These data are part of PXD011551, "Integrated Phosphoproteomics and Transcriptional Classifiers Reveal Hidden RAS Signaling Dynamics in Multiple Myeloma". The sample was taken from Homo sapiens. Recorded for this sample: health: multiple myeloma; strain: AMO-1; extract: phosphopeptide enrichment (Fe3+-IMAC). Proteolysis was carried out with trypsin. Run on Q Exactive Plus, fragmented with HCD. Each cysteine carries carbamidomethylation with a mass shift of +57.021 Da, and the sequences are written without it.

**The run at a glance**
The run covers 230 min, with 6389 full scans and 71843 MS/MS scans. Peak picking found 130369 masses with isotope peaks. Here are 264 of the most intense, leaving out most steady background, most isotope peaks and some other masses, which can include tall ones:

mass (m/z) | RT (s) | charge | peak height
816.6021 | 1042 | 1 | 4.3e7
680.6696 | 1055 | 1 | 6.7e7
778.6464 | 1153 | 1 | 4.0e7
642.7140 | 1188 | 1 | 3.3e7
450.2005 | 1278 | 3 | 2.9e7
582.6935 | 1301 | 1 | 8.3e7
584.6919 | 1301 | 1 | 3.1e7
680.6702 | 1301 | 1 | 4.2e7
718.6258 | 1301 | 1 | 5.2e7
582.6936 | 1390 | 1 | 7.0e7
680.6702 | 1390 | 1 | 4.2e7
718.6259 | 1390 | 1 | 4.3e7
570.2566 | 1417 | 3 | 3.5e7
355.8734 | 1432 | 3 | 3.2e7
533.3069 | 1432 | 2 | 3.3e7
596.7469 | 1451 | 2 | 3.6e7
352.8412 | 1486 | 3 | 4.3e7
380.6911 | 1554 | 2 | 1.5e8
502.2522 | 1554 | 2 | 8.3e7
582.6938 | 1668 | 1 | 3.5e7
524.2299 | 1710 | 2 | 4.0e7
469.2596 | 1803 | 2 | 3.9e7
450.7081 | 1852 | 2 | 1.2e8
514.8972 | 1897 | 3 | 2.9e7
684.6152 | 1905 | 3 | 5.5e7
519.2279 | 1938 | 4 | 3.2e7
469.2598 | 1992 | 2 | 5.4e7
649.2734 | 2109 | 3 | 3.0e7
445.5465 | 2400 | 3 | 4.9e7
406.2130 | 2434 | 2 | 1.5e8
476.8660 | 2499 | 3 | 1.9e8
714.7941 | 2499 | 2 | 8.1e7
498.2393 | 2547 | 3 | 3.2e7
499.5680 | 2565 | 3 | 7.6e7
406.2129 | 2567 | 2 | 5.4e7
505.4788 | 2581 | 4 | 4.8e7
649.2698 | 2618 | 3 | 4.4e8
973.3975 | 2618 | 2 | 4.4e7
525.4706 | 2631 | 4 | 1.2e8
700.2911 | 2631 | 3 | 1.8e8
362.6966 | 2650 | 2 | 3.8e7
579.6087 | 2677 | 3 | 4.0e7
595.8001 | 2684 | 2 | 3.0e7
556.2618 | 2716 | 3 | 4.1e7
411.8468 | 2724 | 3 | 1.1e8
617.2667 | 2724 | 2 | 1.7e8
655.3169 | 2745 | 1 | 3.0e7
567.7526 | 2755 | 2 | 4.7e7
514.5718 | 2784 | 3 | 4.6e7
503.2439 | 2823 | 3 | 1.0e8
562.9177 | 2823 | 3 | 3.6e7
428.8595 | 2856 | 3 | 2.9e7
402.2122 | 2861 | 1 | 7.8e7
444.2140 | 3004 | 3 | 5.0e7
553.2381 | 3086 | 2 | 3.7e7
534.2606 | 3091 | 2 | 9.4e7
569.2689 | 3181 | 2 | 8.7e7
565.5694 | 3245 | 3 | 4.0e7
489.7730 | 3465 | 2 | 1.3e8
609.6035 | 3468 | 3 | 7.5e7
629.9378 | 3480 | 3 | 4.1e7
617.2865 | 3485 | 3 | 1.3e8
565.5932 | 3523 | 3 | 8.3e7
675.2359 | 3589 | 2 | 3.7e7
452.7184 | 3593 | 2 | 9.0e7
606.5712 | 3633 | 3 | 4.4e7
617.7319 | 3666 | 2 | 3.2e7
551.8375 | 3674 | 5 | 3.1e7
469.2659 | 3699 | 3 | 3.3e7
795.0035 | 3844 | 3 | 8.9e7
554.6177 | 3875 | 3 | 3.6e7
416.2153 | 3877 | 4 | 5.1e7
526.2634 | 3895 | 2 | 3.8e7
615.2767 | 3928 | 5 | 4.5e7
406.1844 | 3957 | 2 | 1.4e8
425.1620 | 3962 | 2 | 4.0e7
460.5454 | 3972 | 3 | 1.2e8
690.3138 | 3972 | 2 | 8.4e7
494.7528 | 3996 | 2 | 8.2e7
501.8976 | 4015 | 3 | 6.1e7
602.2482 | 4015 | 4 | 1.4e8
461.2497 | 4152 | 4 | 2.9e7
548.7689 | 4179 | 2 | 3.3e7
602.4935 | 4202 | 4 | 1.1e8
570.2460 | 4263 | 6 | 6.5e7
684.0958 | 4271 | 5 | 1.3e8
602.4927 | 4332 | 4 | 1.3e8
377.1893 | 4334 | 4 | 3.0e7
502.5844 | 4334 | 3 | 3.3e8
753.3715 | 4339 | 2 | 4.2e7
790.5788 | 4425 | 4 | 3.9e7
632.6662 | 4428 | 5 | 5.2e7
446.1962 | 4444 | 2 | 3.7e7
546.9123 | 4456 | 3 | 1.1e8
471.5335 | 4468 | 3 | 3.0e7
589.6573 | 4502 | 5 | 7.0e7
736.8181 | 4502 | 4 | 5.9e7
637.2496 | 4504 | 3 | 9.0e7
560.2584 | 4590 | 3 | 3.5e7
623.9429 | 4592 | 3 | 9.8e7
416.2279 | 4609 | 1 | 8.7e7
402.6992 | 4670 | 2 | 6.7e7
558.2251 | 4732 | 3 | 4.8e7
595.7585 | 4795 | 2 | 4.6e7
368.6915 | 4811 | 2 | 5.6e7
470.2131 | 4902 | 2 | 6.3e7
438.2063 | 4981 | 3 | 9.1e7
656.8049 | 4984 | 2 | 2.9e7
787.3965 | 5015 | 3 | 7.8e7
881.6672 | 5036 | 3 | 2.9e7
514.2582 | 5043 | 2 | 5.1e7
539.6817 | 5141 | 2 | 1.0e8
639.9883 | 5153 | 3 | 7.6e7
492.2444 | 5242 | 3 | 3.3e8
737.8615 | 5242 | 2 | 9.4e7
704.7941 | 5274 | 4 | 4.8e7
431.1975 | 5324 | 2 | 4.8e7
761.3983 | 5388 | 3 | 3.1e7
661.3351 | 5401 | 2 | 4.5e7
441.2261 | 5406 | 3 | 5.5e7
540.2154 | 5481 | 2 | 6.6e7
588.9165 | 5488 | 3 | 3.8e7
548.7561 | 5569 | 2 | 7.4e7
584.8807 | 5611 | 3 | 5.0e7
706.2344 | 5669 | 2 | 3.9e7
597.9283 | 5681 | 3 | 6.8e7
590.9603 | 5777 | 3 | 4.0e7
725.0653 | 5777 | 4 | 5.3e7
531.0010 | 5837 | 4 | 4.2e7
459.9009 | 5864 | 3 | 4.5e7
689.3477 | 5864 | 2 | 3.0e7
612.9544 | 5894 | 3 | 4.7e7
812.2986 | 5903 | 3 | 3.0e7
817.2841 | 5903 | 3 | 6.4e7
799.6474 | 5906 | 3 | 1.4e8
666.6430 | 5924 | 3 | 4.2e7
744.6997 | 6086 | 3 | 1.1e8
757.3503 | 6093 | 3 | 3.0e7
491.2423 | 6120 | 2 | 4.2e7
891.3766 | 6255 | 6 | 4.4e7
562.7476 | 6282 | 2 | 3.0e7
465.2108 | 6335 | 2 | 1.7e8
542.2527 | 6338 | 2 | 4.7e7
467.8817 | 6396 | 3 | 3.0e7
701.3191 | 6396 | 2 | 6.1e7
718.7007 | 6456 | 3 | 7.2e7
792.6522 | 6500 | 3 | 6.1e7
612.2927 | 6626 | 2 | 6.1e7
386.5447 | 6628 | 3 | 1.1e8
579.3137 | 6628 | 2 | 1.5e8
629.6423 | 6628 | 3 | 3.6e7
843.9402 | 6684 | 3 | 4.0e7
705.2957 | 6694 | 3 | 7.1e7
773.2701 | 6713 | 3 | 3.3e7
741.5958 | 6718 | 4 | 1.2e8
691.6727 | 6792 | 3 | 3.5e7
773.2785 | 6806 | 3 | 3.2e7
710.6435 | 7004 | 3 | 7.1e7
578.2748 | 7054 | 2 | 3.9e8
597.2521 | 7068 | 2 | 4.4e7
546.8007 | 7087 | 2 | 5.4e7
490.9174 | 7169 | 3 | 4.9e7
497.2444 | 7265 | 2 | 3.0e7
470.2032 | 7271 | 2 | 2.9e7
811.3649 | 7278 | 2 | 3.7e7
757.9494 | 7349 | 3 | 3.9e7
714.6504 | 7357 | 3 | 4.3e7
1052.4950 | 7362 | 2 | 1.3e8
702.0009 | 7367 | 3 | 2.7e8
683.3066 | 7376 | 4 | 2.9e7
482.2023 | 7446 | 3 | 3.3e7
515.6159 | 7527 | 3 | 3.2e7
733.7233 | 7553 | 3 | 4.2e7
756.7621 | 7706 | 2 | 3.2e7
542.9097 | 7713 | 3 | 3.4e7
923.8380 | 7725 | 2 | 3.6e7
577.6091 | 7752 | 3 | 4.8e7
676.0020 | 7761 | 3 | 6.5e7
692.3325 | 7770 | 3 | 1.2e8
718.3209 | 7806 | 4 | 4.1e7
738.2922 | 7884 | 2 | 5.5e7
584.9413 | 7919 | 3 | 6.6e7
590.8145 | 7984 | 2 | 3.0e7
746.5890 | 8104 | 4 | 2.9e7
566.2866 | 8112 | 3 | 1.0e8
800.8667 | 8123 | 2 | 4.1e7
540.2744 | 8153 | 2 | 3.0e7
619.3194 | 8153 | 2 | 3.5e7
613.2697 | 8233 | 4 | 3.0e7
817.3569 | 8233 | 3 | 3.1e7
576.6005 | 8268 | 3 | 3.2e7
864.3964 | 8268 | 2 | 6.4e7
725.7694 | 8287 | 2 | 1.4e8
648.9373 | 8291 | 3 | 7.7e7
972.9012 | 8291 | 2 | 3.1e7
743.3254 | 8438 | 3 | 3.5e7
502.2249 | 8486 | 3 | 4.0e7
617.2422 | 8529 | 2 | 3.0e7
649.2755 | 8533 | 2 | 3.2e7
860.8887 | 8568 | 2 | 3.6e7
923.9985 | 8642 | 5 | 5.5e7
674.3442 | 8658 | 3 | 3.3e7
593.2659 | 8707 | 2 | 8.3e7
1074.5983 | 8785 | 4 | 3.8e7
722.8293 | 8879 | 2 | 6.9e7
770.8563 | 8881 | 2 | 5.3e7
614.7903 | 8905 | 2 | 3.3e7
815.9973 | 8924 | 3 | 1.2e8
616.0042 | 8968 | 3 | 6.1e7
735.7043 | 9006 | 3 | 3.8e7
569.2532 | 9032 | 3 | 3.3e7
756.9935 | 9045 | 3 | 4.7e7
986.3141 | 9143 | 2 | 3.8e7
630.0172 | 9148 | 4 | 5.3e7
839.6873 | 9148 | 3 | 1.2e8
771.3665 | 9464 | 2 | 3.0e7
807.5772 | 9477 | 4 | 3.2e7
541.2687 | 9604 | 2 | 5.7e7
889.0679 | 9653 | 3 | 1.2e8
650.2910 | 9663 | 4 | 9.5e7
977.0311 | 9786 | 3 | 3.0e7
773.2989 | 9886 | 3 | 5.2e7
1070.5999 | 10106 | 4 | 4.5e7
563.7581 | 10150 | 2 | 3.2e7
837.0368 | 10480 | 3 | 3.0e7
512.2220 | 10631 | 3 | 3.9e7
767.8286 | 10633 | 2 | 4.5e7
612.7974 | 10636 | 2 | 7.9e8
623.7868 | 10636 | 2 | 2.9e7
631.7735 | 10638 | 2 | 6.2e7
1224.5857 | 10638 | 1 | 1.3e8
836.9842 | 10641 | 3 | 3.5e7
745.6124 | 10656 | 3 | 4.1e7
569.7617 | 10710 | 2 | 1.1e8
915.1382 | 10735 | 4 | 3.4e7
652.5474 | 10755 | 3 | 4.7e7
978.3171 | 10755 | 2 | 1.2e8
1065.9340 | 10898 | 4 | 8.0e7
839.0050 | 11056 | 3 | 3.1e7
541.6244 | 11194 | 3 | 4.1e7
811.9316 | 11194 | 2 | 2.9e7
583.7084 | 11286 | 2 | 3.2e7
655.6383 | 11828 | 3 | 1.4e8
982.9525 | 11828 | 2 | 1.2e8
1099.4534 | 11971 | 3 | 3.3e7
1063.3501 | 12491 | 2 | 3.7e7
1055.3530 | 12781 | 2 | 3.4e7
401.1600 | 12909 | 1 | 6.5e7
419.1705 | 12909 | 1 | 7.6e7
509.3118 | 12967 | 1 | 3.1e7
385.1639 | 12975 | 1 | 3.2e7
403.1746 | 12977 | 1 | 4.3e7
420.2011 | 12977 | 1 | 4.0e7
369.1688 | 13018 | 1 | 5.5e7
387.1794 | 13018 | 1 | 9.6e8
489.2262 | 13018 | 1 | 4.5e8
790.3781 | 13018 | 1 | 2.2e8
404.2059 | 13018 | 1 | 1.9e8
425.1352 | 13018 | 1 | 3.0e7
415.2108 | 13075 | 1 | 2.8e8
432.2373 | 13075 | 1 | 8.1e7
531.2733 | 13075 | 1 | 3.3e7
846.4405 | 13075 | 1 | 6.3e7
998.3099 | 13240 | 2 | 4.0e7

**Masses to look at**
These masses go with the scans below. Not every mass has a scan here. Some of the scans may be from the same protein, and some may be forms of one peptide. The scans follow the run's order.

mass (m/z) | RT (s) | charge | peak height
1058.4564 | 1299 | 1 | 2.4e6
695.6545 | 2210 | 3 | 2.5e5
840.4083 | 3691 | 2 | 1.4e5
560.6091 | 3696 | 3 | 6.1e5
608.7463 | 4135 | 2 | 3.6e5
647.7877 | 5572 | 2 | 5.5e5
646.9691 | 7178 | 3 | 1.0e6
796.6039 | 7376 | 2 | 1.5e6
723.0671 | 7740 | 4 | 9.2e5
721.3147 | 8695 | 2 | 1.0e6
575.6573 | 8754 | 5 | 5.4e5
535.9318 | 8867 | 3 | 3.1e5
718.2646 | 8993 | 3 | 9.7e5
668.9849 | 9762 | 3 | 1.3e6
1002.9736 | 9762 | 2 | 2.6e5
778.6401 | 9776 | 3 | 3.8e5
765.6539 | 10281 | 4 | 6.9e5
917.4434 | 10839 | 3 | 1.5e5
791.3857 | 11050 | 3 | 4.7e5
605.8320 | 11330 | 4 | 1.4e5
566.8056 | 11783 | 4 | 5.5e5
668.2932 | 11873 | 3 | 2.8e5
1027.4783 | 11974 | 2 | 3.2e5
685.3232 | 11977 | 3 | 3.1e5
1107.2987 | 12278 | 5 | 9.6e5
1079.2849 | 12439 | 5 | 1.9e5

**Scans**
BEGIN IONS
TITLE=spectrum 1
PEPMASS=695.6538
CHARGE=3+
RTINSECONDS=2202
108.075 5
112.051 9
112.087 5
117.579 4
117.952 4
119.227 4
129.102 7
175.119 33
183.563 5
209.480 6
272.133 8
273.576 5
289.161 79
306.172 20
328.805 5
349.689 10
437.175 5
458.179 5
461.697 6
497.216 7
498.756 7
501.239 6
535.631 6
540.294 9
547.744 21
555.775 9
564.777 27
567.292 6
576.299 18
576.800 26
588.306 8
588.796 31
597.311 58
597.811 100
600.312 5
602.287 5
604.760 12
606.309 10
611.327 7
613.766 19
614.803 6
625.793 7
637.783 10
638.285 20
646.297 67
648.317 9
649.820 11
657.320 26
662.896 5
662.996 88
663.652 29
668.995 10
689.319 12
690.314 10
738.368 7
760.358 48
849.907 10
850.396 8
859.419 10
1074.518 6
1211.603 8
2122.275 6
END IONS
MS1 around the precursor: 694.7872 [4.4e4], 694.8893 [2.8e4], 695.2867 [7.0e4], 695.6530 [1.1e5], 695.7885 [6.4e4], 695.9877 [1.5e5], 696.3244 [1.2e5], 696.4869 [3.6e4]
ID: TRRQS[+79.9663]SGSATNVASTPDNR
How sure: leaning
Alternative assignments: T[+79.9663]RRQSSGSATNVASTPDNR, doubtful; TRRQSS[+79.9663]GSATNVASTPDNR, doubtful
From: CLIP-associating protein 1 (CLASP1, Q7Z460)
Explained peaks (best match): y1 at 175.119, y2 at 289.161, y4 at 501.239, y5 at 602.287, y6 at 689.319, y7 at 760.358, y8 at 859.419, y10 at 1074.518, b11^2 at 613.766, y2-NH3 at 272.133, b5-H3PO4^2 at 306.172, b6-H3PO4^2 at 349.689, b8-H2O^2 at 461.697, b9-H2O^2 at 497.216, b10-H2O^2 at 547.744, b11-H3PO4^2 at 564.777, b11-H2O^2 at 604.760, b17-H3PO4^2 at 849.907, precursor-H3PO4^3 at 662.996, immonium R-NH3 at 112.087

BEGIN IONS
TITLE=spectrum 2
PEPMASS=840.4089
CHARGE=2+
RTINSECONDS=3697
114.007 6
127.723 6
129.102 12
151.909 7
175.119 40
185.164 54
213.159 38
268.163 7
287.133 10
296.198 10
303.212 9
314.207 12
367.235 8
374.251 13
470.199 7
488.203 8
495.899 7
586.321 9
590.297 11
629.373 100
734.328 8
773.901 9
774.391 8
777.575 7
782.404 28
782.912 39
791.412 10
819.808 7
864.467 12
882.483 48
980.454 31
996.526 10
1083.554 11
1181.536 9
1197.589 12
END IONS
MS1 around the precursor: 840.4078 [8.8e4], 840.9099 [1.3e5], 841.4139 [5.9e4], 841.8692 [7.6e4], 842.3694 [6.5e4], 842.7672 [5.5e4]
ID: VLTANSNPSS[+79.9663]PSAAKR
How sure: fairly confident
Alternative assignments: VLTANSNPS[+79.9663]SPSAAKR, doubtful
From: MRG/MORF4L-binding protein (MRGBP, Q9NV56)
Explained peaks (best match): y1 at 175.119, y2 at 303.212, y3 at 374.251, y6 at 629.373, y9 at 980.454, y11 at 1181.536, y14^2 at 734.328, b2 at 213.159, b3 at 314.207, b6 at 586.321, y9-H3PO4 at 882.483, y10-H3PO4 at 996.526, y11-H3PO4 at 1083.554, y12-H3PO4 at 1197.589, b3-H2O at 296.198, b4-H2O at 367.235, a2 at 185.164, int TAN at 287.133

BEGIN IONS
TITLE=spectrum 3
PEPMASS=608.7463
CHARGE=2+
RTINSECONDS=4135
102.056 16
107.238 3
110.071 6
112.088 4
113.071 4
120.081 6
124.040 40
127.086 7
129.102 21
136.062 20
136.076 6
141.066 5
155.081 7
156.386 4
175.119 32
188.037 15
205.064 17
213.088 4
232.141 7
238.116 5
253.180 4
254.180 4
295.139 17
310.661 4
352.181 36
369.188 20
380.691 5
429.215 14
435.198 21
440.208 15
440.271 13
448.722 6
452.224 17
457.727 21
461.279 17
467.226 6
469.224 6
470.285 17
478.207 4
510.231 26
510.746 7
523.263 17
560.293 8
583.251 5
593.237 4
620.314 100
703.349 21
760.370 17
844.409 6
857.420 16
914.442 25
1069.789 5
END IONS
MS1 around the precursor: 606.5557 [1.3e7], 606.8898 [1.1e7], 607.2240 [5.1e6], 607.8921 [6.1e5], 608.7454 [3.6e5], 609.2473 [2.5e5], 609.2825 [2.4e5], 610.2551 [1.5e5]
ID: GM[+15.9949]GPGT[+79.9663]PAGYGR
How sure: confident
From: Splicing factor, proline- and glutamine-rich (SFPQ, P23246)
Explained peaks: y1 at 175.119, y2 at 232.141, y4 at 452.224, y5 at 523.263, y6 at 620.314, y6^2 at 310.661, y9^2 at 478.207, b2 at 205.064, y4-NH3 at 435.198, y7-H3PO4 at 703.349, y7-H3PO4^2 at 352.181, y8-H3PO4 at 760.370, y8-H3PO4^2 at 380.691, y9-H3PO4 at 857.420, y9-H3PO4^2 at 429.215, y10-H3PO4 at 914.442, y10-H3PO4^2 at 457.727, b2-CH4SO at 141.066, b4-CH4SO at 295.139, int GP-CO at 127.086, int GP at 155.081, immonium R-NH3 at 112.088, immonium Y at 136.076

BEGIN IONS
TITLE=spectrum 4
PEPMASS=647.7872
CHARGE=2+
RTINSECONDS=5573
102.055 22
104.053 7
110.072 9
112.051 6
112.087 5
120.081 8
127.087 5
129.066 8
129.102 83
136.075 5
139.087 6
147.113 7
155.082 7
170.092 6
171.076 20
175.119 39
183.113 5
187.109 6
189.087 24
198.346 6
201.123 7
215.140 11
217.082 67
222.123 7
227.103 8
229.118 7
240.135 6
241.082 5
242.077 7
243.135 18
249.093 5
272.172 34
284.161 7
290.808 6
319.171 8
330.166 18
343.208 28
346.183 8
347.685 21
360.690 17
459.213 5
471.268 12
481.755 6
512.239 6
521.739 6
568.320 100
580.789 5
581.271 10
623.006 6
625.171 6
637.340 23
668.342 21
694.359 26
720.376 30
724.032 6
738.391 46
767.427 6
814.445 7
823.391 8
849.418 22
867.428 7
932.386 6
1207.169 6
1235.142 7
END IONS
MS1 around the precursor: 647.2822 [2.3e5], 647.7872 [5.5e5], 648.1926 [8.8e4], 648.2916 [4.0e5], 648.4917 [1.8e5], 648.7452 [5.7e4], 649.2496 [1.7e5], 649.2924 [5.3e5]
ID: TDLETS[+79.9663]PGAAPR
How sure: confident
From: Capping protein, Arp2/3 and myosin-I linker protein 2 (CARMIL2, Q6F5E8)
Explained peaks: y1 at 175.119, y2 at 272.172, y3 at 343.208, y5 at 471.268, y6 at 568.320, b2 at 217.082, b3 at 330.166, b4 at 459.213, y7-H3PO4 at 637.340, y7-H3PO4^2 at 319.171, y8-H3PO4 at 738.391, y9-H3PO4 at 867.428, a2 at 189.087, int PG-CO at 127.087, int GA at 129.066, int PG at 155.082, int DL-CO at 201.123, int LE-CO at 215.140, int DL at 229.118, int AAP at 240.135, int LE at 243.135, immonium E at 102.055, immonium R-NH3 at 112.087

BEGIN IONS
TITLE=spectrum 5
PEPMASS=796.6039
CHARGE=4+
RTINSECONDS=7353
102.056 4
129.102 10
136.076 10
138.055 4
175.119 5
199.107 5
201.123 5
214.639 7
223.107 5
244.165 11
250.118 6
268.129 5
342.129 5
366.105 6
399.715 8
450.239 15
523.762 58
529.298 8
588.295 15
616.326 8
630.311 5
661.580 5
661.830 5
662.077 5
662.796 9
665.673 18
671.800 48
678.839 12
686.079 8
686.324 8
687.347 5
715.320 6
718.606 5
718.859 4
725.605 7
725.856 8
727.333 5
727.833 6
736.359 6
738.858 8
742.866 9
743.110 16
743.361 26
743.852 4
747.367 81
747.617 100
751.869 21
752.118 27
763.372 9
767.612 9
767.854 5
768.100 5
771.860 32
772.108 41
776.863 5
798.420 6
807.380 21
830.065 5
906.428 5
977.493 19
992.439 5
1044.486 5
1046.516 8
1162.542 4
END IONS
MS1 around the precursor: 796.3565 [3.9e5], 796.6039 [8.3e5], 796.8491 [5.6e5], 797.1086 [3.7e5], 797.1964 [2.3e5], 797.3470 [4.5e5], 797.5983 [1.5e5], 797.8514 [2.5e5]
ID: DLDRPES[+79.9663]QS[+79.9663]PKRPPEDFETPSGERPR via the M+1 peak
How sure: fairly confident
From: General transcription factor 3C polypeptide 2 (GTF3C2, Q8WUA4)
Explained peaks: y1 at 175.119, y3^2 at 214.639, y7 at 798.420, y7^2 at 399.715, y8^2 at 450.239, y10^2 at 588.295, y14^2 at 807.380, y17^3 at 665.673, a2 at 201.123, precursor-H3PO4^4 at 771.860, immonium E at 102.056, precursor-H3PO4^4+i at 772.108

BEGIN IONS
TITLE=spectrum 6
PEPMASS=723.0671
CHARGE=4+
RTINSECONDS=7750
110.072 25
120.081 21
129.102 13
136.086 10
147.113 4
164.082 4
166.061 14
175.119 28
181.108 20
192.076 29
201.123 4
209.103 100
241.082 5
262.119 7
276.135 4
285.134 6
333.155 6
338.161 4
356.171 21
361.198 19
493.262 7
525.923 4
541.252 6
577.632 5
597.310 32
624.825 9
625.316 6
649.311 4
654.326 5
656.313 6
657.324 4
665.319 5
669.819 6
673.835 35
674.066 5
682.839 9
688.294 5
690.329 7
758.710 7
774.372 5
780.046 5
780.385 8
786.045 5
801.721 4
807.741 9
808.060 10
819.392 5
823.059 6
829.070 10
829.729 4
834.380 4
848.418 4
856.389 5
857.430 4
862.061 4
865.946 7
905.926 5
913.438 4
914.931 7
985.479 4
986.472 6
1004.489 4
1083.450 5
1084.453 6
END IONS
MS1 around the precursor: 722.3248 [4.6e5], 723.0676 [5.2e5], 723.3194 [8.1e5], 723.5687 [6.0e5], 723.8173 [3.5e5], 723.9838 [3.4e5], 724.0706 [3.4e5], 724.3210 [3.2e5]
ID: AHFNAM[+15.9949]FQPSS[+79.9663]PTRRPGFS[+79.9663]PTSHR
How sure: doubtful
Alternative assignments: AHFNAM[+15.9949]FQPS[+79.9663]S[+79.9663]PTRRPGFSPTSHR, doubtful; AHFNAM[+15.9949]FQPS[+79.9663]SPTRRPGFS[+79.9663]PTSHR, doubtful; AHFNAM[+15.9949]FQPSS[+79.9663]PT[+79.9663]RRPGFSPTSHR, doubtful
From: General transcription factor 3C polypeptide 2 (GTF3C2, Q8WUA4)
Explained peaks (best match): y1 at 175.119, y5 at 597.310, y13^3 at 525.923, b2 at 209.103, b3 at 356.171, b5 at 541.252, b6 at 688.294, y16-H3PO4^2 at 914.931, b3-H2O at 338.161, a2 at 181.108, int FN at 262.119, int FQ at 276.135, int HF at 285.134, int FNA at 333.155, immonium H at 110.072, immonium F at 120.081

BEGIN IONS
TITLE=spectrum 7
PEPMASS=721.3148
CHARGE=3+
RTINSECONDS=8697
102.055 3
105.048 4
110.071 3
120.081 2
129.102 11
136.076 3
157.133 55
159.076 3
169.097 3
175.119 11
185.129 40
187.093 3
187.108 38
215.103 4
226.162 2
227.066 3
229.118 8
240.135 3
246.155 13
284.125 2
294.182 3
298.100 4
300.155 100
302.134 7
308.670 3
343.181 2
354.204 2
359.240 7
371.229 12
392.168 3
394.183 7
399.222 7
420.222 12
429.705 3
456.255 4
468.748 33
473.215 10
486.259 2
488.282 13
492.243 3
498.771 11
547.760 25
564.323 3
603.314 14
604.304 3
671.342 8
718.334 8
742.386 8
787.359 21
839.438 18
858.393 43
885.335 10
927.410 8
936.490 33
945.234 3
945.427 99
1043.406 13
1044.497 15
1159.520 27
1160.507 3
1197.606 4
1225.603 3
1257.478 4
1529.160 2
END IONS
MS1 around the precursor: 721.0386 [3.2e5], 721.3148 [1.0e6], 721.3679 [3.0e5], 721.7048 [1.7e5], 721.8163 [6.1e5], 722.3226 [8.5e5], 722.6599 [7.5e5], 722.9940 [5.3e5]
ID: unassigned

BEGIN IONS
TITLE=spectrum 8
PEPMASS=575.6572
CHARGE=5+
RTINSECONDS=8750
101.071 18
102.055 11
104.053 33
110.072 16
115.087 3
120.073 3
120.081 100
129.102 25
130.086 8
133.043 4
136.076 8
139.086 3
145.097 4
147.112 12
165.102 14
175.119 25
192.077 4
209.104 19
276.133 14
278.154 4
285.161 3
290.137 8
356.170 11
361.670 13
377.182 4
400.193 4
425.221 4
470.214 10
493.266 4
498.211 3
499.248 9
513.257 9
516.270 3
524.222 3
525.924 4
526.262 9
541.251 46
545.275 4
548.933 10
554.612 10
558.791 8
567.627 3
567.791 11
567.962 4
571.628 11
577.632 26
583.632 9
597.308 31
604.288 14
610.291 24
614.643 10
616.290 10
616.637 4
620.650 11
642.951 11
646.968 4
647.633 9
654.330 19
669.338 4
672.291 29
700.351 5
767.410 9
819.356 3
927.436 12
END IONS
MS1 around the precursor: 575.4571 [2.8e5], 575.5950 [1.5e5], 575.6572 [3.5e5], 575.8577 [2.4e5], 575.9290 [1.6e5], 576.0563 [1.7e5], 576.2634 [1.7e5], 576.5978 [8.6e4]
ID: AHFNAMFQPSS[+79.9663]PTRRPGFS[+79.9663]PTSHR via the M+1 peak
How sure: tentative
Alternative assignments: AHFNAMFQPS[+79.9663]SPTRRPGFS[+79.9663]PTSHR via the M+1 peak, doubtful; AHFNAMFQPS[+79.9663]S[+79.9663]PTRRPGFSPTSHR via the M+1 peak, doubtful
From: General transcription factor 3C polypeptide 2 (GTF3C2, Q8WUA4), if the peptide is right
Explained peaks (best match): y1 at 175.119, y5 at 597.308, y13^3 at 525.924, y16^3 at 642.951, b2 at 209.104, b3 at 356.170, b4 at 470.214, b5 at 541.251, b6 at 672.291, b7 at 819.356, b5-NH3 at 524.222, a5 at 513.257, int FQ at 276.133, immonium Q at 101.071, immonium M at 104.053, immonium H at 110.072, immonium F at 120.081, y13^3+i at 526.262

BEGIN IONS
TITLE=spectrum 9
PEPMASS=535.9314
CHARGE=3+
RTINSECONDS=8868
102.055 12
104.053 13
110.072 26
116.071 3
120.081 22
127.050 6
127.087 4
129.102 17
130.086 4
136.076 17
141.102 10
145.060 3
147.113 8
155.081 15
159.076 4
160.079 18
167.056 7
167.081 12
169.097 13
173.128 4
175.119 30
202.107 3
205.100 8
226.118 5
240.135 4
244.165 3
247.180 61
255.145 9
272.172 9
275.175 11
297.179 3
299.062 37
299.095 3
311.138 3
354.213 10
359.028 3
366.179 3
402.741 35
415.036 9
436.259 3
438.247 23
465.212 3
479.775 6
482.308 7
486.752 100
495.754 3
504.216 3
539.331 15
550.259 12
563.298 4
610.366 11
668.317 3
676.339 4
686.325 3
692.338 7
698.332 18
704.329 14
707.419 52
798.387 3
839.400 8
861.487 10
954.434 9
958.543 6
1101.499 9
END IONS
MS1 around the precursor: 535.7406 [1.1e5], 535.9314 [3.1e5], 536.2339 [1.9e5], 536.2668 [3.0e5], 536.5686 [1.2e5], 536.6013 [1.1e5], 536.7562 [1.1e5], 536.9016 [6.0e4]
ID: GSPS[+79.9663]PAAPGPPAGPLPR
How sure: tentative
Alternative assignments: GS[+79.9663]PSPAAPGPPAGPLPR, doubtful
From: Capping protein, Arp2/3 and myosin-I linker protein 2 (CARMIL2, Q6F5E8)
Explained peaks (best match): y1 at 175.119, y2 at 272.172, y4 at 482.308, y5 at 539.331, y6 at 610.366, y7 at 707.419, y7^2 at 354.213, y8^2 at 402.741, y9 at 861.487, y10 at 958.543, y10^2 at 479.775, b2 at 145.060, y2-NH3 at 255.145, y6-NH3^2 at 297.179, b2-H2O at 127.050, b4-H3PO4 at 311.138, b7-H3PO4 at 550.259, b9-H3PO4 at 704.329, int APG at 226.118, int PAA at 240.135, int PAGPL at 436.259

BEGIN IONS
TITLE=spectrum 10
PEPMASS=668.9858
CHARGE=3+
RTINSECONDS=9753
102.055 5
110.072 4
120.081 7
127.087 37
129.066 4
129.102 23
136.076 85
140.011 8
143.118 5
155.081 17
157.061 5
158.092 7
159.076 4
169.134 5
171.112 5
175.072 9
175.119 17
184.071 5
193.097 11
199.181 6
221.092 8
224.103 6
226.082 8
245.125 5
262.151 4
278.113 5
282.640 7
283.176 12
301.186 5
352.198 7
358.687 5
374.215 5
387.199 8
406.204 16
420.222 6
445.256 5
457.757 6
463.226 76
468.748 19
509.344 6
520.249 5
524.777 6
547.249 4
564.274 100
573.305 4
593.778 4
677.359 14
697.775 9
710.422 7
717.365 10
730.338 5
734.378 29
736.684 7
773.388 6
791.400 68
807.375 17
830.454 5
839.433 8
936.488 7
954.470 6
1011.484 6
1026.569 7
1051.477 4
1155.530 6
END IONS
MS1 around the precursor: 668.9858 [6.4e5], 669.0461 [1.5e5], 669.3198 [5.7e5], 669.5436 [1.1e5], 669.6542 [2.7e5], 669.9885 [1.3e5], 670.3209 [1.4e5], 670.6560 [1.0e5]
ID: SSS[+79.9663]PGKLLGSGYGGLTGGSSR
How sure: fairly confident
Alternative assignments: SS[+79.9663]SPGKLLGSGYGGLTGGSSR, doubtful
From: CLIP-associating protein 1 (CLASP1, Q7Z460)
Explained peaks (best match): y1 at 175.119, y2 at 262.151, y4 at 406.204, y5 at 463.226, y6 at 564.274, y6^2 at 282.640, y7 at 677.359, y8 at 734.378, y9 at 791.400, y10 at 954.470, y11 at 1011.484, y13 at 1155.530, b2 at 175.072, b11 at 1051.477, y1-NH3 at 158.092, y2-NH3 at 245.125, y6-NH3 at 547.249, y8-H2O^2 at 358.687, y9-H2O at 773.388, y9-H2O^2 at 387.199, b2-H2O at 157.061, int PG-CO at 127.087, int LG-CO at 143.118, int PG at 155.081, int TG at 159.076, int LG at 171.112, int GY-CO at 193.097, int GY at 221.092, int GYG at 278.113, int PGK at 283.176, int PGKLL at 509.344, immonium Y at 136.076

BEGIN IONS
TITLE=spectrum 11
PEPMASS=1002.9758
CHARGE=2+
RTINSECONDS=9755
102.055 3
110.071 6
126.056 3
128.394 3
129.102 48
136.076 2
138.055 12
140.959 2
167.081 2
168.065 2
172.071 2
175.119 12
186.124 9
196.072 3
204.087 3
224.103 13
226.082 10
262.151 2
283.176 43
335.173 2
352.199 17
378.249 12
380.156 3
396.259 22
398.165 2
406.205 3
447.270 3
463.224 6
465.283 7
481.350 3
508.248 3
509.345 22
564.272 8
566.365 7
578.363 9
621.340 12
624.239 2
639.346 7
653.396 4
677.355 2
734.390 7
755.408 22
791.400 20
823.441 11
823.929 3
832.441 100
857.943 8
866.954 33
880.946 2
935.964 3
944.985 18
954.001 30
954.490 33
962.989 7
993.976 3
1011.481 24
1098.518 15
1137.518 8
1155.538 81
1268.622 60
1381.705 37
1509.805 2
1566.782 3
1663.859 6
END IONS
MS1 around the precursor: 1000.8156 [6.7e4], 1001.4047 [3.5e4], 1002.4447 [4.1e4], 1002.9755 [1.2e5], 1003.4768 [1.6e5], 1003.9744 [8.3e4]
The same neutral mass as scan 10, in a different charge state and at about the same time. Recurring here: that scan's y2, y4, y5, y6, y7, y9, y11 and y13.
ID: SSS[+79.9663]PGKLLGSGYGGLTGGSSR
How sure: leaning
Alternative assignments: S[+79.9663]SSPGKLLGSGYGGLTGGSSR, doubtful
From: CLIP-associating protein 1 (CLASP1, Q7Z460)
Explained peaks (best match): y1 at 175.119, y2 at 262.151, y4 at 406.205, y5 at 463.224, y6 at 564.272, y7 at 677.355, y9 at 791.400, y11 at 1011.481, y12 at 1098.518, y13 at 1155.538, y14 at 1268.622, y15 at 1381.705, y16 at 1509.805, y16^2 at 755.408, y18 at 1663.859, y18^2 at 832.441, b6 at 624.239, y13-H2O at 1137.518, y18-H2O^2 at 823.441, y18-NH3^2 at 823.929, y19-H3PO4^2 at 866.954, b5-H3PO4 at 398.165, b7-H3PO4 at 639.346, precursor-H2O^2 at 993.976, int GK at 186.124, int PGK at 283.176, int PGKL at 396.259, int PGKLL at 509.345, int PGKLLG at 566.365, immonium Y at 136.076

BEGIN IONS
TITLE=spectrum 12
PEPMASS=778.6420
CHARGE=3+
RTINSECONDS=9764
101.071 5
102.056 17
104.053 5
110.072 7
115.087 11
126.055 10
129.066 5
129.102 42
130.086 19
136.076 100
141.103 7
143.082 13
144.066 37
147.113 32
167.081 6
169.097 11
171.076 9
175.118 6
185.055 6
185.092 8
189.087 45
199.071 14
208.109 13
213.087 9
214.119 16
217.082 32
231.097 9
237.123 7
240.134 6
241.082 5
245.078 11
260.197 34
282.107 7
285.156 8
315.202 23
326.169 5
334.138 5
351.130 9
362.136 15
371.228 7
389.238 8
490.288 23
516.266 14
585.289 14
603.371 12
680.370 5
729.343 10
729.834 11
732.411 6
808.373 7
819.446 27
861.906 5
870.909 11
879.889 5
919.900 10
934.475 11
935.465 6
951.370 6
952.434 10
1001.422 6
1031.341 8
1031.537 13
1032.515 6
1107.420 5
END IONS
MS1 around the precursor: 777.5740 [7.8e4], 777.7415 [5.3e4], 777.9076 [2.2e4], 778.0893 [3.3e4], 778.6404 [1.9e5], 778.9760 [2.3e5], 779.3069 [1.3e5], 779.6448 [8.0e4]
ID: DTYSDRS[+79.9663]GSSS[+79.9663]PDSEITELK
How sure: doubtful
Alternative assignments: DTYSDRSGS[+79.9663]SS[+79.9663]PDSEITELK, doubtful; DTYS[+79.9663]DRSGSSS[+79.9663]PDSEITELK, doubtful; DTYSDRS[+79.9663]GSS[+79.9663]SPDSEITELK, doubtful
From: CTP synthase 1 (CTPS1, P17812), if the peptide is right
Explained peaks (best match): y1 at 147.113, y2 at 260.197, y3 at 389.238, y4 at 490.288, y5 at 603.371, y6 at 732.411, y7 at 819.446, y8 at 934.475, y9^2 at 516.266, b2 at 217.082, y1-H2O at 129.102, y1-NH3 at 130.086, y3-H2O at 371.228, b2-H2O at 199.071, b3-H2O at 362.136, b9-H2O at 1031.341, a2 at 189.087, int PD-CO at 185.092, int PD at 213.087, int TE at 231.097, immonium E at 102.056, immonium Y at 136.076

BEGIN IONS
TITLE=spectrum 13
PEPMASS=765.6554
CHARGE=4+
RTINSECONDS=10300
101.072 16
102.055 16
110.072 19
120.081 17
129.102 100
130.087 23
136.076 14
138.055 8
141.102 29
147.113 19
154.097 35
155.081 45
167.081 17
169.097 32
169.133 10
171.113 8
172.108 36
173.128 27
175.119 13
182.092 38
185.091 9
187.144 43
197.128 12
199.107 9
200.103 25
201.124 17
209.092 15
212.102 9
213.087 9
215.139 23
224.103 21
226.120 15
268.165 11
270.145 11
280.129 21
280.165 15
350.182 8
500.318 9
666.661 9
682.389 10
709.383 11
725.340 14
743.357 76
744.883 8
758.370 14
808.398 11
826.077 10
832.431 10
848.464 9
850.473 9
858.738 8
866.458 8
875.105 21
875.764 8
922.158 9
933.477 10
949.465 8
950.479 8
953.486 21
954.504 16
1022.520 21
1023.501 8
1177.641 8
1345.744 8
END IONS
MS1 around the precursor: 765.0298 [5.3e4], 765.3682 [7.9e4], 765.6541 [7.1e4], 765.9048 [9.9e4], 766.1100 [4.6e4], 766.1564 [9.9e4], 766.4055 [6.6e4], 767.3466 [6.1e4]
ID: QAPAPTVIRDPPSITPAVKS[+79.9663]PLPGPSEEK
How sure: tentative
From: Chromatin assembly factor 1 subunit B (CHAF1B, Q13112), if the peptide is right
Explained peaks: y1 at 147.113, y7 at 743.357, y9 at 953.486, y14^2 at 758.370, b2 at 200.103, y1-H2O at 129.102, y1-NH3 at 130.087, y7-H2O at 725.340, y10-H3PO4 at 1022.520, y14-H3PO4^2 at 709.383, b2-H2O at 182.092, b3-NH3 at 280.129, b4-H2O at 350.182, b17-NH3^2 at 848.464, a1 at 101.072, a2 at 172.108, int PAV at 268.165, int APT at 270.145, int PTVIRD at 682.389, immonium E at 102.055

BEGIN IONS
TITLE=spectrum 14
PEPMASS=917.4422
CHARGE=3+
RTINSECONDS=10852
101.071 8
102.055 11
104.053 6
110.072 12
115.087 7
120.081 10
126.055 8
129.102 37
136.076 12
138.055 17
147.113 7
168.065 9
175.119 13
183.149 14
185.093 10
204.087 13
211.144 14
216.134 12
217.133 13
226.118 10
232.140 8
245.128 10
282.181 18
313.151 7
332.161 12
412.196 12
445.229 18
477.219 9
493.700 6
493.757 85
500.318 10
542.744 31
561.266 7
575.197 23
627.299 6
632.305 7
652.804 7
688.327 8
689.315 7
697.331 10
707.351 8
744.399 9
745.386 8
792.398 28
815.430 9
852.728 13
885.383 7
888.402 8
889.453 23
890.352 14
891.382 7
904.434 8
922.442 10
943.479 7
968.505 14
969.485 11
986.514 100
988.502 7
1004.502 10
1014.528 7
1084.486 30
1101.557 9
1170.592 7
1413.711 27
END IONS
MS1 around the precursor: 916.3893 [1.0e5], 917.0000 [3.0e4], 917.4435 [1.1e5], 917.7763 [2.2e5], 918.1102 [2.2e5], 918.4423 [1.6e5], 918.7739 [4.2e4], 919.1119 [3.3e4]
ID: SKVSSSSGTTPFSSAAALPPGS[+79.9663]YASLGR
How sure: tentative
Alternative assignments: SKVSSSSGTTPFSSAAALPPGSYAS[+79.9663]LGR, tentative
From: CLIP-associating protein 1 (CLASP1, Q7Z460)
Explained peaks (best match): y1 at 175.119, y2 at 232.140, y10 at 1084.486, y10^2 at 542.744, b2 at 216.134, b10 at 922.442, b13^2 at 627.299, y8-H3PO4 at 792.398, y9-H3PO4 at 889.453, y9-H3PO4^2 at 445.229, y10-H3PO4 at 986.514, y10-H3PO4^2 at 493.757, b10-H2O at 904.434, b15-H2O^2 at 697.331, int LP-CO at 183.149, int LP at 211.144, int PF-CO at 217.133, int PF at 245.128, int ALP at 282.181, int PFS at 332.161, int PFSSAA at 561.266, immonium F at 120.081, immonium Y at 136.076

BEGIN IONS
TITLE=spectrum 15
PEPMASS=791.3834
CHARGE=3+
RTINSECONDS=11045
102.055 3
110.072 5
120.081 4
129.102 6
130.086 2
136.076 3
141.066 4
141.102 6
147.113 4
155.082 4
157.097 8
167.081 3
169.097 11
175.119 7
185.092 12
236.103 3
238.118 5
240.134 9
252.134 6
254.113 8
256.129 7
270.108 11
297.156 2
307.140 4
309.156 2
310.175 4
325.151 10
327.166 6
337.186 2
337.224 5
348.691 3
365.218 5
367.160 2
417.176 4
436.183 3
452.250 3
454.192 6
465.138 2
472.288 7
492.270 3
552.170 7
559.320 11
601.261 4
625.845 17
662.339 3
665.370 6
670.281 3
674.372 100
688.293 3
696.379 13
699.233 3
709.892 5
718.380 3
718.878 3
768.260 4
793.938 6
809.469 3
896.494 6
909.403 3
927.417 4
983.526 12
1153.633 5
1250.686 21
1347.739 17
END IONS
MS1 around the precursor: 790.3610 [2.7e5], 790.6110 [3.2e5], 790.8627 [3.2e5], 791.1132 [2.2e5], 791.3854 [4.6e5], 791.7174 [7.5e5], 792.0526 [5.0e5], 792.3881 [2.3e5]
ID: SPS[+79.9663]AEFSPAAPPGISSIHSPSLR
How sure: leaning
Alternative assignments: S[+79.9663]PSAEFSPAAPPGISSIHSPSLR, doubtful
From: Zinc finger FYVE domain-containing protein 26 (ZFYVE26, Q68DK2)
Explained peaks (best match): y1 at 175.119, y4 at 472.288, y5 at 559.320, y6 at 696.379, y6^2 at 348.691, y7 at 809.469, y8 at 896.494, y9 at 983.526, y9^2 at 492.270, y11 at 1153.633, y12 at 1250.686, y12^2 at 625.845, y13 at 1347.739, y13^2 at 674.372, y14^2 at 709.892, y16^2 at 793.938, b2 at 185.092, b5 at 552.170, b6 at 699.233, y13-H2O^2 at 665.370, b2-H2O at 167.081, b3-H3PO4 at 254.113, b4-H3PO4 at 325.151, b5-H3PO4 at 454.192, b6-H3PO4 at 601.261, b7-H3PO4 at 688.293, b7-H2O at 768.260, b10-H3PO4 at 927.417, a2 at 157.097, int PA-CO at 141.102, int PG at 155.082, int PA at 169.097, int SPA-H2O at 238.118, int PAA at 240.134, int PPG at 252.134, int SPA at 256.129, int SPAA at 327.166, int PAAP at 337.186, int PPGI at 365.218, int PPGIS at 452.250, int PS[+79.9663]AE at 465.138, immonium E at 102.055, immonium H at 110.072, immonium F at 120.081

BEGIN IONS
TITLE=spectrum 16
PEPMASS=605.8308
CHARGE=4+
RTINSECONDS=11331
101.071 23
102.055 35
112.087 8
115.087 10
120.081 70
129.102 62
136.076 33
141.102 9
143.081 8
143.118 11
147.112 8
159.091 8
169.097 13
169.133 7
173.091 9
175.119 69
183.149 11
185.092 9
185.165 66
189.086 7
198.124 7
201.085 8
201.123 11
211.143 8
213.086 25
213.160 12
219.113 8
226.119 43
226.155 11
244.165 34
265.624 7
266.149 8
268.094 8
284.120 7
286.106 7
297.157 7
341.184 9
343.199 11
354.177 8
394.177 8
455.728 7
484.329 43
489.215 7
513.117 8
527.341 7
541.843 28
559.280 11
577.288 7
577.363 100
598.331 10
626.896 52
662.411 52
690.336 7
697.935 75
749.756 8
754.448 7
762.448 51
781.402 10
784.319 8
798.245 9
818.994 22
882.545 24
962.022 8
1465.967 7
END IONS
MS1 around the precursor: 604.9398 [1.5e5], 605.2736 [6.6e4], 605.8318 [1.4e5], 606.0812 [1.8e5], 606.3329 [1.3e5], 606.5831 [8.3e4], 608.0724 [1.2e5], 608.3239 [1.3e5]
ID: VLS[+79.9663]TSTDLEAAVADALKKPVRR
How sure: tentative
Alternative assignments: VLSTS[+79.9663]TDLEAAVADALKKPVRR, doubtful; VLST[+79.9663]STDLEAAVADALKKPVRR, doubtful; VLSTST[+79.9663]DLEAAVADALKKPVRR, doubtful
From: CLIP-associating protein 1 (CLASP1, Q7Z460)
Explained peaks (best match): y1 at 175.119, y4 at 527.341, y8^2 at 484.329, y9^2 at 541.843, y10^2 at 577.363, y11^2 at 626.896, y12^2 at 662.411, y13^2 at 697.935, y14^2 at 762.448, y15^2 at 818.994, b2 at 213.160, b7 at 784.319, y18-NH3^2 at 962.022, a2 at 185.165, int AA-CO at 115.087, int AA at 143.081, int EA-CO at 173.091, int TS at 189.086, int EA at 201.085, int KP at 226.155, immonium E at 102.055, immonium R-NH3 at 112.087

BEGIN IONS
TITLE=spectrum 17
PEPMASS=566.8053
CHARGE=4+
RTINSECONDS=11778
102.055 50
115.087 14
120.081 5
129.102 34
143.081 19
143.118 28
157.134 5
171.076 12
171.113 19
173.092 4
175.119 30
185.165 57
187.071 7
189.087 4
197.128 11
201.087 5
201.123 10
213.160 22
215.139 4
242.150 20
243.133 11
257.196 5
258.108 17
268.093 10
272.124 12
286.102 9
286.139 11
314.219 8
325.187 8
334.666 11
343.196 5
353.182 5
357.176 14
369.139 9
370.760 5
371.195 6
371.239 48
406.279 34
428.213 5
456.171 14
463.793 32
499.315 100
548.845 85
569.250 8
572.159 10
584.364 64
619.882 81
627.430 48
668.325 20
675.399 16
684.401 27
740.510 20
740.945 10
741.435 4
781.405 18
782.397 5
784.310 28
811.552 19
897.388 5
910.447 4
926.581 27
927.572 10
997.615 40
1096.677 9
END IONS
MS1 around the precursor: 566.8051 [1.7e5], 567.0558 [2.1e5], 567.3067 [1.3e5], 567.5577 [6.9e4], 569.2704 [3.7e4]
ID: VLSTS[+79.9663]TDLEAAVADALKKPVR
How sure: tentative
Alternative assignments: VLS[+79.9663]TSTDLEAAVADALKKPVR, doubtful; VLST[+79.9663]STDLEAAVADALKKPVR, doubtful; VLSTST[+79.9663]DLEAAVADALKKPVR, doubtful
From: CLIP-associating protein 1 (CLASP1, Q7Z460)
Explained peaks (best match): y1 at 175.119, y3 at 371.239, y5 at 627.430, y5^2 at 314.219, y6 at 740.510, y6^2 at 370.760, y7 at 811.552, y7^2 at 406.279, y8 at 926.581, y8^2 at 463.793, y9 at 997.615, y9^2 at 499.315, y10 at 1096.677, y10^2 at 548.845, y11^2 at 584.364, y12^2 at 619.882, y13^2 at 684.401, y14^2 at 740.945, b2 at 213.160, b7 at 784.310, b8 at 897.388, y13-H2O^2 at 675.399, a2 at 185.165, int AA-CO at 115.087, int AA at 143.081, int AV-CO at 143.118, int ST-H2O at 171.076, int AV at 171.113, int EA-CO at 173.092, int AD at 187.071, int ST at 189.087, int PV at 197.128, int EA at 201.087, int LS at 201.123, int LE-CO at 215.139, int AAV at 242.150, int LE at 243.133, int KK at 257.196, int ADA at 258.108, int EAA at 272.124, int VAD at 286.139, int AVAD at 357.176, int EAAV at 371.195, immonium E at 102.055

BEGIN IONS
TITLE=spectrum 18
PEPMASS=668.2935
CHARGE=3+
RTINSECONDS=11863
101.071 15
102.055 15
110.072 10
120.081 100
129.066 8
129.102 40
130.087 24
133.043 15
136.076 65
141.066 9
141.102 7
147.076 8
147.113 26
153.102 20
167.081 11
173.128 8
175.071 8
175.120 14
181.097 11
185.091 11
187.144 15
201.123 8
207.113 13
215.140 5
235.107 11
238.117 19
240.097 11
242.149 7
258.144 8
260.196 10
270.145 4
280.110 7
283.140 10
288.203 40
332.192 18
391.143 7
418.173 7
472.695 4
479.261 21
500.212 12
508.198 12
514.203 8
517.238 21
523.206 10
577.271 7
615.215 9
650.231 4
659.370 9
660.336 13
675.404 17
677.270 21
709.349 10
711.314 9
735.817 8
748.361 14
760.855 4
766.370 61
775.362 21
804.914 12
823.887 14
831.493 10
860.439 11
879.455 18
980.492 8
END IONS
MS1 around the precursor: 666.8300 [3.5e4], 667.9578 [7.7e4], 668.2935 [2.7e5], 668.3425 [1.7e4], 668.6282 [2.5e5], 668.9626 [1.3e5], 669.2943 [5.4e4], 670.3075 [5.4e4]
ID: YAS[+79.9663]NVCFTTLGTEFGQK
How sure: confident
From: Sacsin (SACS, Q9NZJ4)
Explained peaks: y1 at 147.113, y3 at 332.192, y4 at 479.261, y6 at 709.349, y7 at 766.370, y8 at 879.455, b2 at 235.107, b5 at 615.215, y1-H2O at 129.102, y1-NH3 at 130.087, y2-NH3 at 258.144, y7-H2O at 748.361, b4-H3PO4 at 418.173, b5-H3PO4 at 517.238, b6-H3PO4 at 677.270, a2 at 207.113, int TL-CO at 187.144, int TL at 215.140, immonium Q at 101.071, immonium E at 102.055, immonium F at 120.081, immonium C(cam) at 133.043, immonium Y at 136.076

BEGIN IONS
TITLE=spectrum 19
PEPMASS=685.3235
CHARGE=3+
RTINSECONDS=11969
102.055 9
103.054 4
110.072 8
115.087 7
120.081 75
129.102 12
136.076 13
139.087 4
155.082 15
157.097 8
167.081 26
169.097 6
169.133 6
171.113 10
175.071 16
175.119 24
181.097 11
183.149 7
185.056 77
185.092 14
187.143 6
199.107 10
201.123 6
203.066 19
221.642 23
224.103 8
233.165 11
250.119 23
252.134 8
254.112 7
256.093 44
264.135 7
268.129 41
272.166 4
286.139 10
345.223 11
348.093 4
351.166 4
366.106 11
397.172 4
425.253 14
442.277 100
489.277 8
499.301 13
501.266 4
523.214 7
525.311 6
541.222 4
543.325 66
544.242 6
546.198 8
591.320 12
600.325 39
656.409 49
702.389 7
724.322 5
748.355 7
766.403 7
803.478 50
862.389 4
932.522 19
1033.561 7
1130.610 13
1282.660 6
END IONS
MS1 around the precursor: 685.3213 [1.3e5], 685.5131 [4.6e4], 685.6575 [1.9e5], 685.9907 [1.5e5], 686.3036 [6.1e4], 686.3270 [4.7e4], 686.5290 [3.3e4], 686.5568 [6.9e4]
ID: DSAPSTPTS[+79.9663]PTEFLTPGLR
How sure: fairly confident
From: Sacsin (SACS, Q9NZJ4)
Explained peaks: y1 at 175.119, y3 at 345.223, y4 at 442.277, y4^2 at 221.642, y5 at 543.325, y5^2 at 272.166, y6 at 656.409, y7 at 803.478, y8 at 932.522, y9 at 1033.561, y10 at 1130.610, y13^2 at 748.355, b2 at 203.066, y4-NH3 at 425.253, y5-H2O at 525.311, y11-H3PO4^2 at 600.325, b2-H2O at 185.056, b3-H2O at 256.093, b6-H2O at 541.222, a2 at 175.071, int PG at 155.082, int PS-CO at 157.097, int PS-H2O at 167.081, int AP at 169.097, int GL at 171.113, int TP-H2O at 181.097, int PS at 185.092, int TP at 199.107, int PST-H2O at 268.129, int PST at 286.139, int PTS[+79.9663]-H2O at 348.093, int PTS[+79.9663] at 366.106, immonium E at 102.055, immonium F at 120.081

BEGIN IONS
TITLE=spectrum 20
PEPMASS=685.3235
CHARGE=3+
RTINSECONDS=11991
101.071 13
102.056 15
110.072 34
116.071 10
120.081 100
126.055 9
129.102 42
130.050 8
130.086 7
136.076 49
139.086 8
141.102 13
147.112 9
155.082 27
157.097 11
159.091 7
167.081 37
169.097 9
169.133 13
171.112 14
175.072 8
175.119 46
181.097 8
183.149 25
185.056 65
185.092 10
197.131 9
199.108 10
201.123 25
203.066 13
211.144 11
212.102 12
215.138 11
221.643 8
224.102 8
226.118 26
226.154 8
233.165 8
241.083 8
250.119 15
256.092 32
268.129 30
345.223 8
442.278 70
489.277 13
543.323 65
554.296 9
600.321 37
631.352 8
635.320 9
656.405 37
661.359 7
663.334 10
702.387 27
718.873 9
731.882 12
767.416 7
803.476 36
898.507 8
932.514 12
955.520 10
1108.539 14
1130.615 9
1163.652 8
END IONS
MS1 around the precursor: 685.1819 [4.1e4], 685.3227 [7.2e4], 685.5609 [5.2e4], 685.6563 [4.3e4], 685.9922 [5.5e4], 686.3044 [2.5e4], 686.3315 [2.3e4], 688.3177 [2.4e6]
The same precursor as scan 19 and at about the same time. The peaks in common include that scan's y3, y4, y4^2, y5, y6, y7, y8 and y10.
ID: DSAPSTPTS[+79.9663]PTEFLTPGLR
How sure: fairly confident
Alternative assignments: DSAPST[+79.9663]PTSPTEFLTPGLR, doubtful
From: Sacsin (SACS, Q9NZJ4)
Explained peaks (best match): y1 at 175.119, y3 at 345.223, y4 at 442.278, y4^2 at 221.643, y5 at 543.323, y6 at 656.405, y7 at 803.476, y8 at 932.514, y10 at 1130.615, b2 at 203.066, y11-H3PO4^2 at 600.321, b2-H2O at 185.056, b3-H2O at 256.092, a2 at 175.072, int AP-CO at 141.102, int PG at 155.082, int PS-CO at 157.097, int PS-H2O at 167.081, int AP at 169.097, int GL at 171.112, int TP-H2O at 181.097, int PS at 185.092, int TP at 199.108, int LT at 215.138, immonium E at 102.056, immonium F at 120.081

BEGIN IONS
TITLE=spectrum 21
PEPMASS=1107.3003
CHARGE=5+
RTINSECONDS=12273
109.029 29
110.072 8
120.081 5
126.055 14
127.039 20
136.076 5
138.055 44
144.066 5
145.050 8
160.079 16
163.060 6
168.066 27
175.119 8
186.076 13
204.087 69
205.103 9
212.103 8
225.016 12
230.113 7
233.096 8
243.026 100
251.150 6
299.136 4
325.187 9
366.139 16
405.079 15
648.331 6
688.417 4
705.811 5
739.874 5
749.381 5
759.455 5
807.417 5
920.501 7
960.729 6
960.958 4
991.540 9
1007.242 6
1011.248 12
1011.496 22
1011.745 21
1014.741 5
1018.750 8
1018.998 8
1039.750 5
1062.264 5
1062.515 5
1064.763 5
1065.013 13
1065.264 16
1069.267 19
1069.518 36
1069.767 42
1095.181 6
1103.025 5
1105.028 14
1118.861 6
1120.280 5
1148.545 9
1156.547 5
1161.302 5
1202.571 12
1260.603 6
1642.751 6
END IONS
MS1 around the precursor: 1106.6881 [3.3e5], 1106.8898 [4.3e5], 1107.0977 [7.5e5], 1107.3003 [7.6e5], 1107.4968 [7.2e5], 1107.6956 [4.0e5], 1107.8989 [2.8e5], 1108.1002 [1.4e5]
ID: unknown

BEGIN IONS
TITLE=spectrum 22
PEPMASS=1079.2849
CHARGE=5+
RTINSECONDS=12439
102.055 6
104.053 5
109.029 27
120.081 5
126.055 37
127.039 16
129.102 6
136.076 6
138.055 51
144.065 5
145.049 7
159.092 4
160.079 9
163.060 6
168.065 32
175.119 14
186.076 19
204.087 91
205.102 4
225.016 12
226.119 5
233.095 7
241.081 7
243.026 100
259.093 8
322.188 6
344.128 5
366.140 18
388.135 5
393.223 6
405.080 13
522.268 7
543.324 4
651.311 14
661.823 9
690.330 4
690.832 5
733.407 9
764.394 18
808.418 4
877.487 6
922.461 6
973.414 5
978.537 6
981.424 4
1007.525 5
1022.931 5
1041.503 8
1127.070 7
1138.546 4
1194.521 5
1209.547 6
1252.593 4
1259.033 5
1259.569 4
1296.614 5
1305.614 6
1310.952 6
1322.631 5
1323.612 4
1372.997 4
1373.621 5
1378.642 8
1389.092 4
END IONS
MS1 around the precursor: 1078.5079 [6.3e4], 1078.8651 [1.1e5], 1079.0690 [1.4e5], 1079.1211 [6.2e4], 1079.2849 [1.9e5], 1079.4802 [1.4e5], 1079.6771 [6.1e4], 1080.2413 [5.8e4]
ID: M[+15.9949]TPNLLHLAPENFYISHSPN[+1460.5288]STAGPSCTLLEEAFR via the M+1 peak
How sure: fairly confident
From: Beta-hexosaminidase subunit beta (HEXB, P07686)
Explained peaks: y1 at 175.119, y2 at 322.188, y3 at 393.223, y4 at 522.268, y5 at 651.311, y6 at 764.394, y7 at 877.487, y8 at 978.537, y9 at 1138.546, y11 at 1322.631, y11^2 at 661.823, y12^2 at 690.330, b9 at 1007.525, b18^2 at 1041.503, y11-NH3 at 1305.614, b24-NH3^2 at 1296.614, HexNAc fragment at 138.055, HexNAc fragment at 144.065, HexNAc-2H2O at 168.065, HexNAc-H2O at 186.076, HexNAc at 204.087, HexHexNAc at 366.140, Y0^3 at 1310.952, Y1^3 at 1378.642, int AGP at 226.119, int EE-H2O at 241.081, int EE at 259.093, immonium E at 102.055, immonium M at 104.053, immonium F at 120.081, immonium Y at 136.076, y12^2+i at 690.832

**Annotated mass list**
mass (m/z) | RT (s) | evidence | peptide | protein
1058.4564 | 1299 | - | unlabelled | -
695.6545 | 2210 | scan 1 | TRRQS[+79.9663]SGSATNVASTPDNR (site uncertain) | CLASP1
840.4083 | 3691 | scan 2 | VLTANSNPSS[+79.9663]PSAAKR (site uncertain) | MRGBP
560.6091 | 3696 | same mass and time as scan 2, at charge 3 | VLTANSNPSS[+79.9663]PSAAKR (site uncertain) | MRGBP
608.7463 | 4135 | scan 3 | GM[+15.9949]GPGT[+79.9663]PAGYGR | SFPQ
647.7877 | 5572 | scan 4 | TDLETS[+79.9663]PGAAPR | CARMIL2
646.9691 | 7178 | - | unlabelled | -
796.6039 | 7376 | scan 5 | DLDRPES[+79.9663]QS[+79.9663]PKRPPEDFETPSGERPR via the M+1 peak | GTF3C2
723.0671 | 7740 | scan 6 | AHFNAM[+15.9949]FQPSS[+79.9663]PTRRPGFS[+79.9663]PTSHR (site uncertain) | GTF3C2
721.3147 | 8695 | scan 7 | unlabelled | -
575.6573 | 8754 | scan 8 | AHFNAMFQPSS[+79.9663]PTRRPGFS[+79.9663]PTSHR via the M+1 peak (uncertain) | GTF3C2, if the peptide is right
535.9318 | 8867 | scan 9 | GSPS[+79.9663]PAAPGPPAGPLPR (site uncertain) | CARMIL2
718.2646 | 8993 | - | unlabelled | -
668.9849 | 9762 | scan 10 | SSS[+79.9663]PGKLLGSGYGGLTGGSSR (site uncertain) | CLASP1
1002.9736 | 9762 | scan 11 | SSS[+79.9663]PGKLLGSGYGGLTGGSSR (site uncertain) | CLASP1
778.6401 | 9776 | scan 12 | DTYSDRS[+79.9663]GSSS[+79.9663]PDSEITELK (only a guess) | CTPS1, if the peptide is right
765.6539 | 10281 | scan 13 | QAPAPTVIRDPPSITPAVKS[+79.9663]PLPGPSEEK (uncertain) | CHAF1B, if the peptide is right
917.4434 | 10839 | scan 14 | SKVSSSSGTTPFSSAAALPPGS[+79.9663]YASLGR (site uncertain) | CLASP1
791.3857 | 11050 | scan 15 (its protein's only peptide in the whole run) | SPS[+79.9663]AEFSPAAPPGISSIHSPSLR (site uncertain) | ZFYVE26 (rests on one peptide)
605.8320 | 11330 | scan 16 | VLS[+79.9663]TSTDLEAAVADALKKPVRR (site uncertain) | CLASP1
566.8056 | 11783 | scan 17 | VLSTS[+79.9663]TDLEAAVADALKKPVR (site uncertain) | CLASP1
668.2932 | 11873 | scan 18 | YAS[+79.9663]NVCFTTLGTEFGQK | SACS
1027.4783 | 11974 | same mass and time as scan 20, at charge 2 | DSAPSTPTS[+79.9663]PTEFLTPGLR (site uncertain) | SACS
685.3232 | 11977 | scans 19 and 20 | DSAPSTPTS[+79.9663]PTEFLTPGLR | SACS
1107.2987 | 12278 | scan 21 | unlabelled | -
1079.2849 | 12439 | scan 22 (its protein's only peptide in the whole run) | M[+15.9949]TPNLLHLAPENFYISHSPN[+1460.5288]STAGPSCTLLEEAFR via the M+1 peak | HEXB (rests on one peptide)

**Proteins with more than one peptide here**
- Scans 1, 10, 11, 14, 16 and 17: 5 peptides of CLIP-associating protein 1 (CLASP1, Q7Z460). These scans cover residues 612-639, 642-660, 686-706 and 793-814 of its 1538 residues.
- Scans 4 and 9: 2 peptides of Capping protein, Arp2/3 and myosin-I linker protein 2 (CARMIL2, Q6F5E8). These scans cover residues 990-1006 and 1115-1126 of its 1435 residues.
- Scans 5 and 6: 2 peptides of General transcription factor 3C polypeptide 2 (GTF3C2, Q8WUA4). These scans cover residues 159-184 and 883-906 of its 911 residues. Scan 8 may belong here too.
- Scans 18, 19 and 20: 2 peptides of Sacsin (SACS, Q9NZJ4). These scans cover residues 2509-2525 and 4256-4274 of its 4579 residues.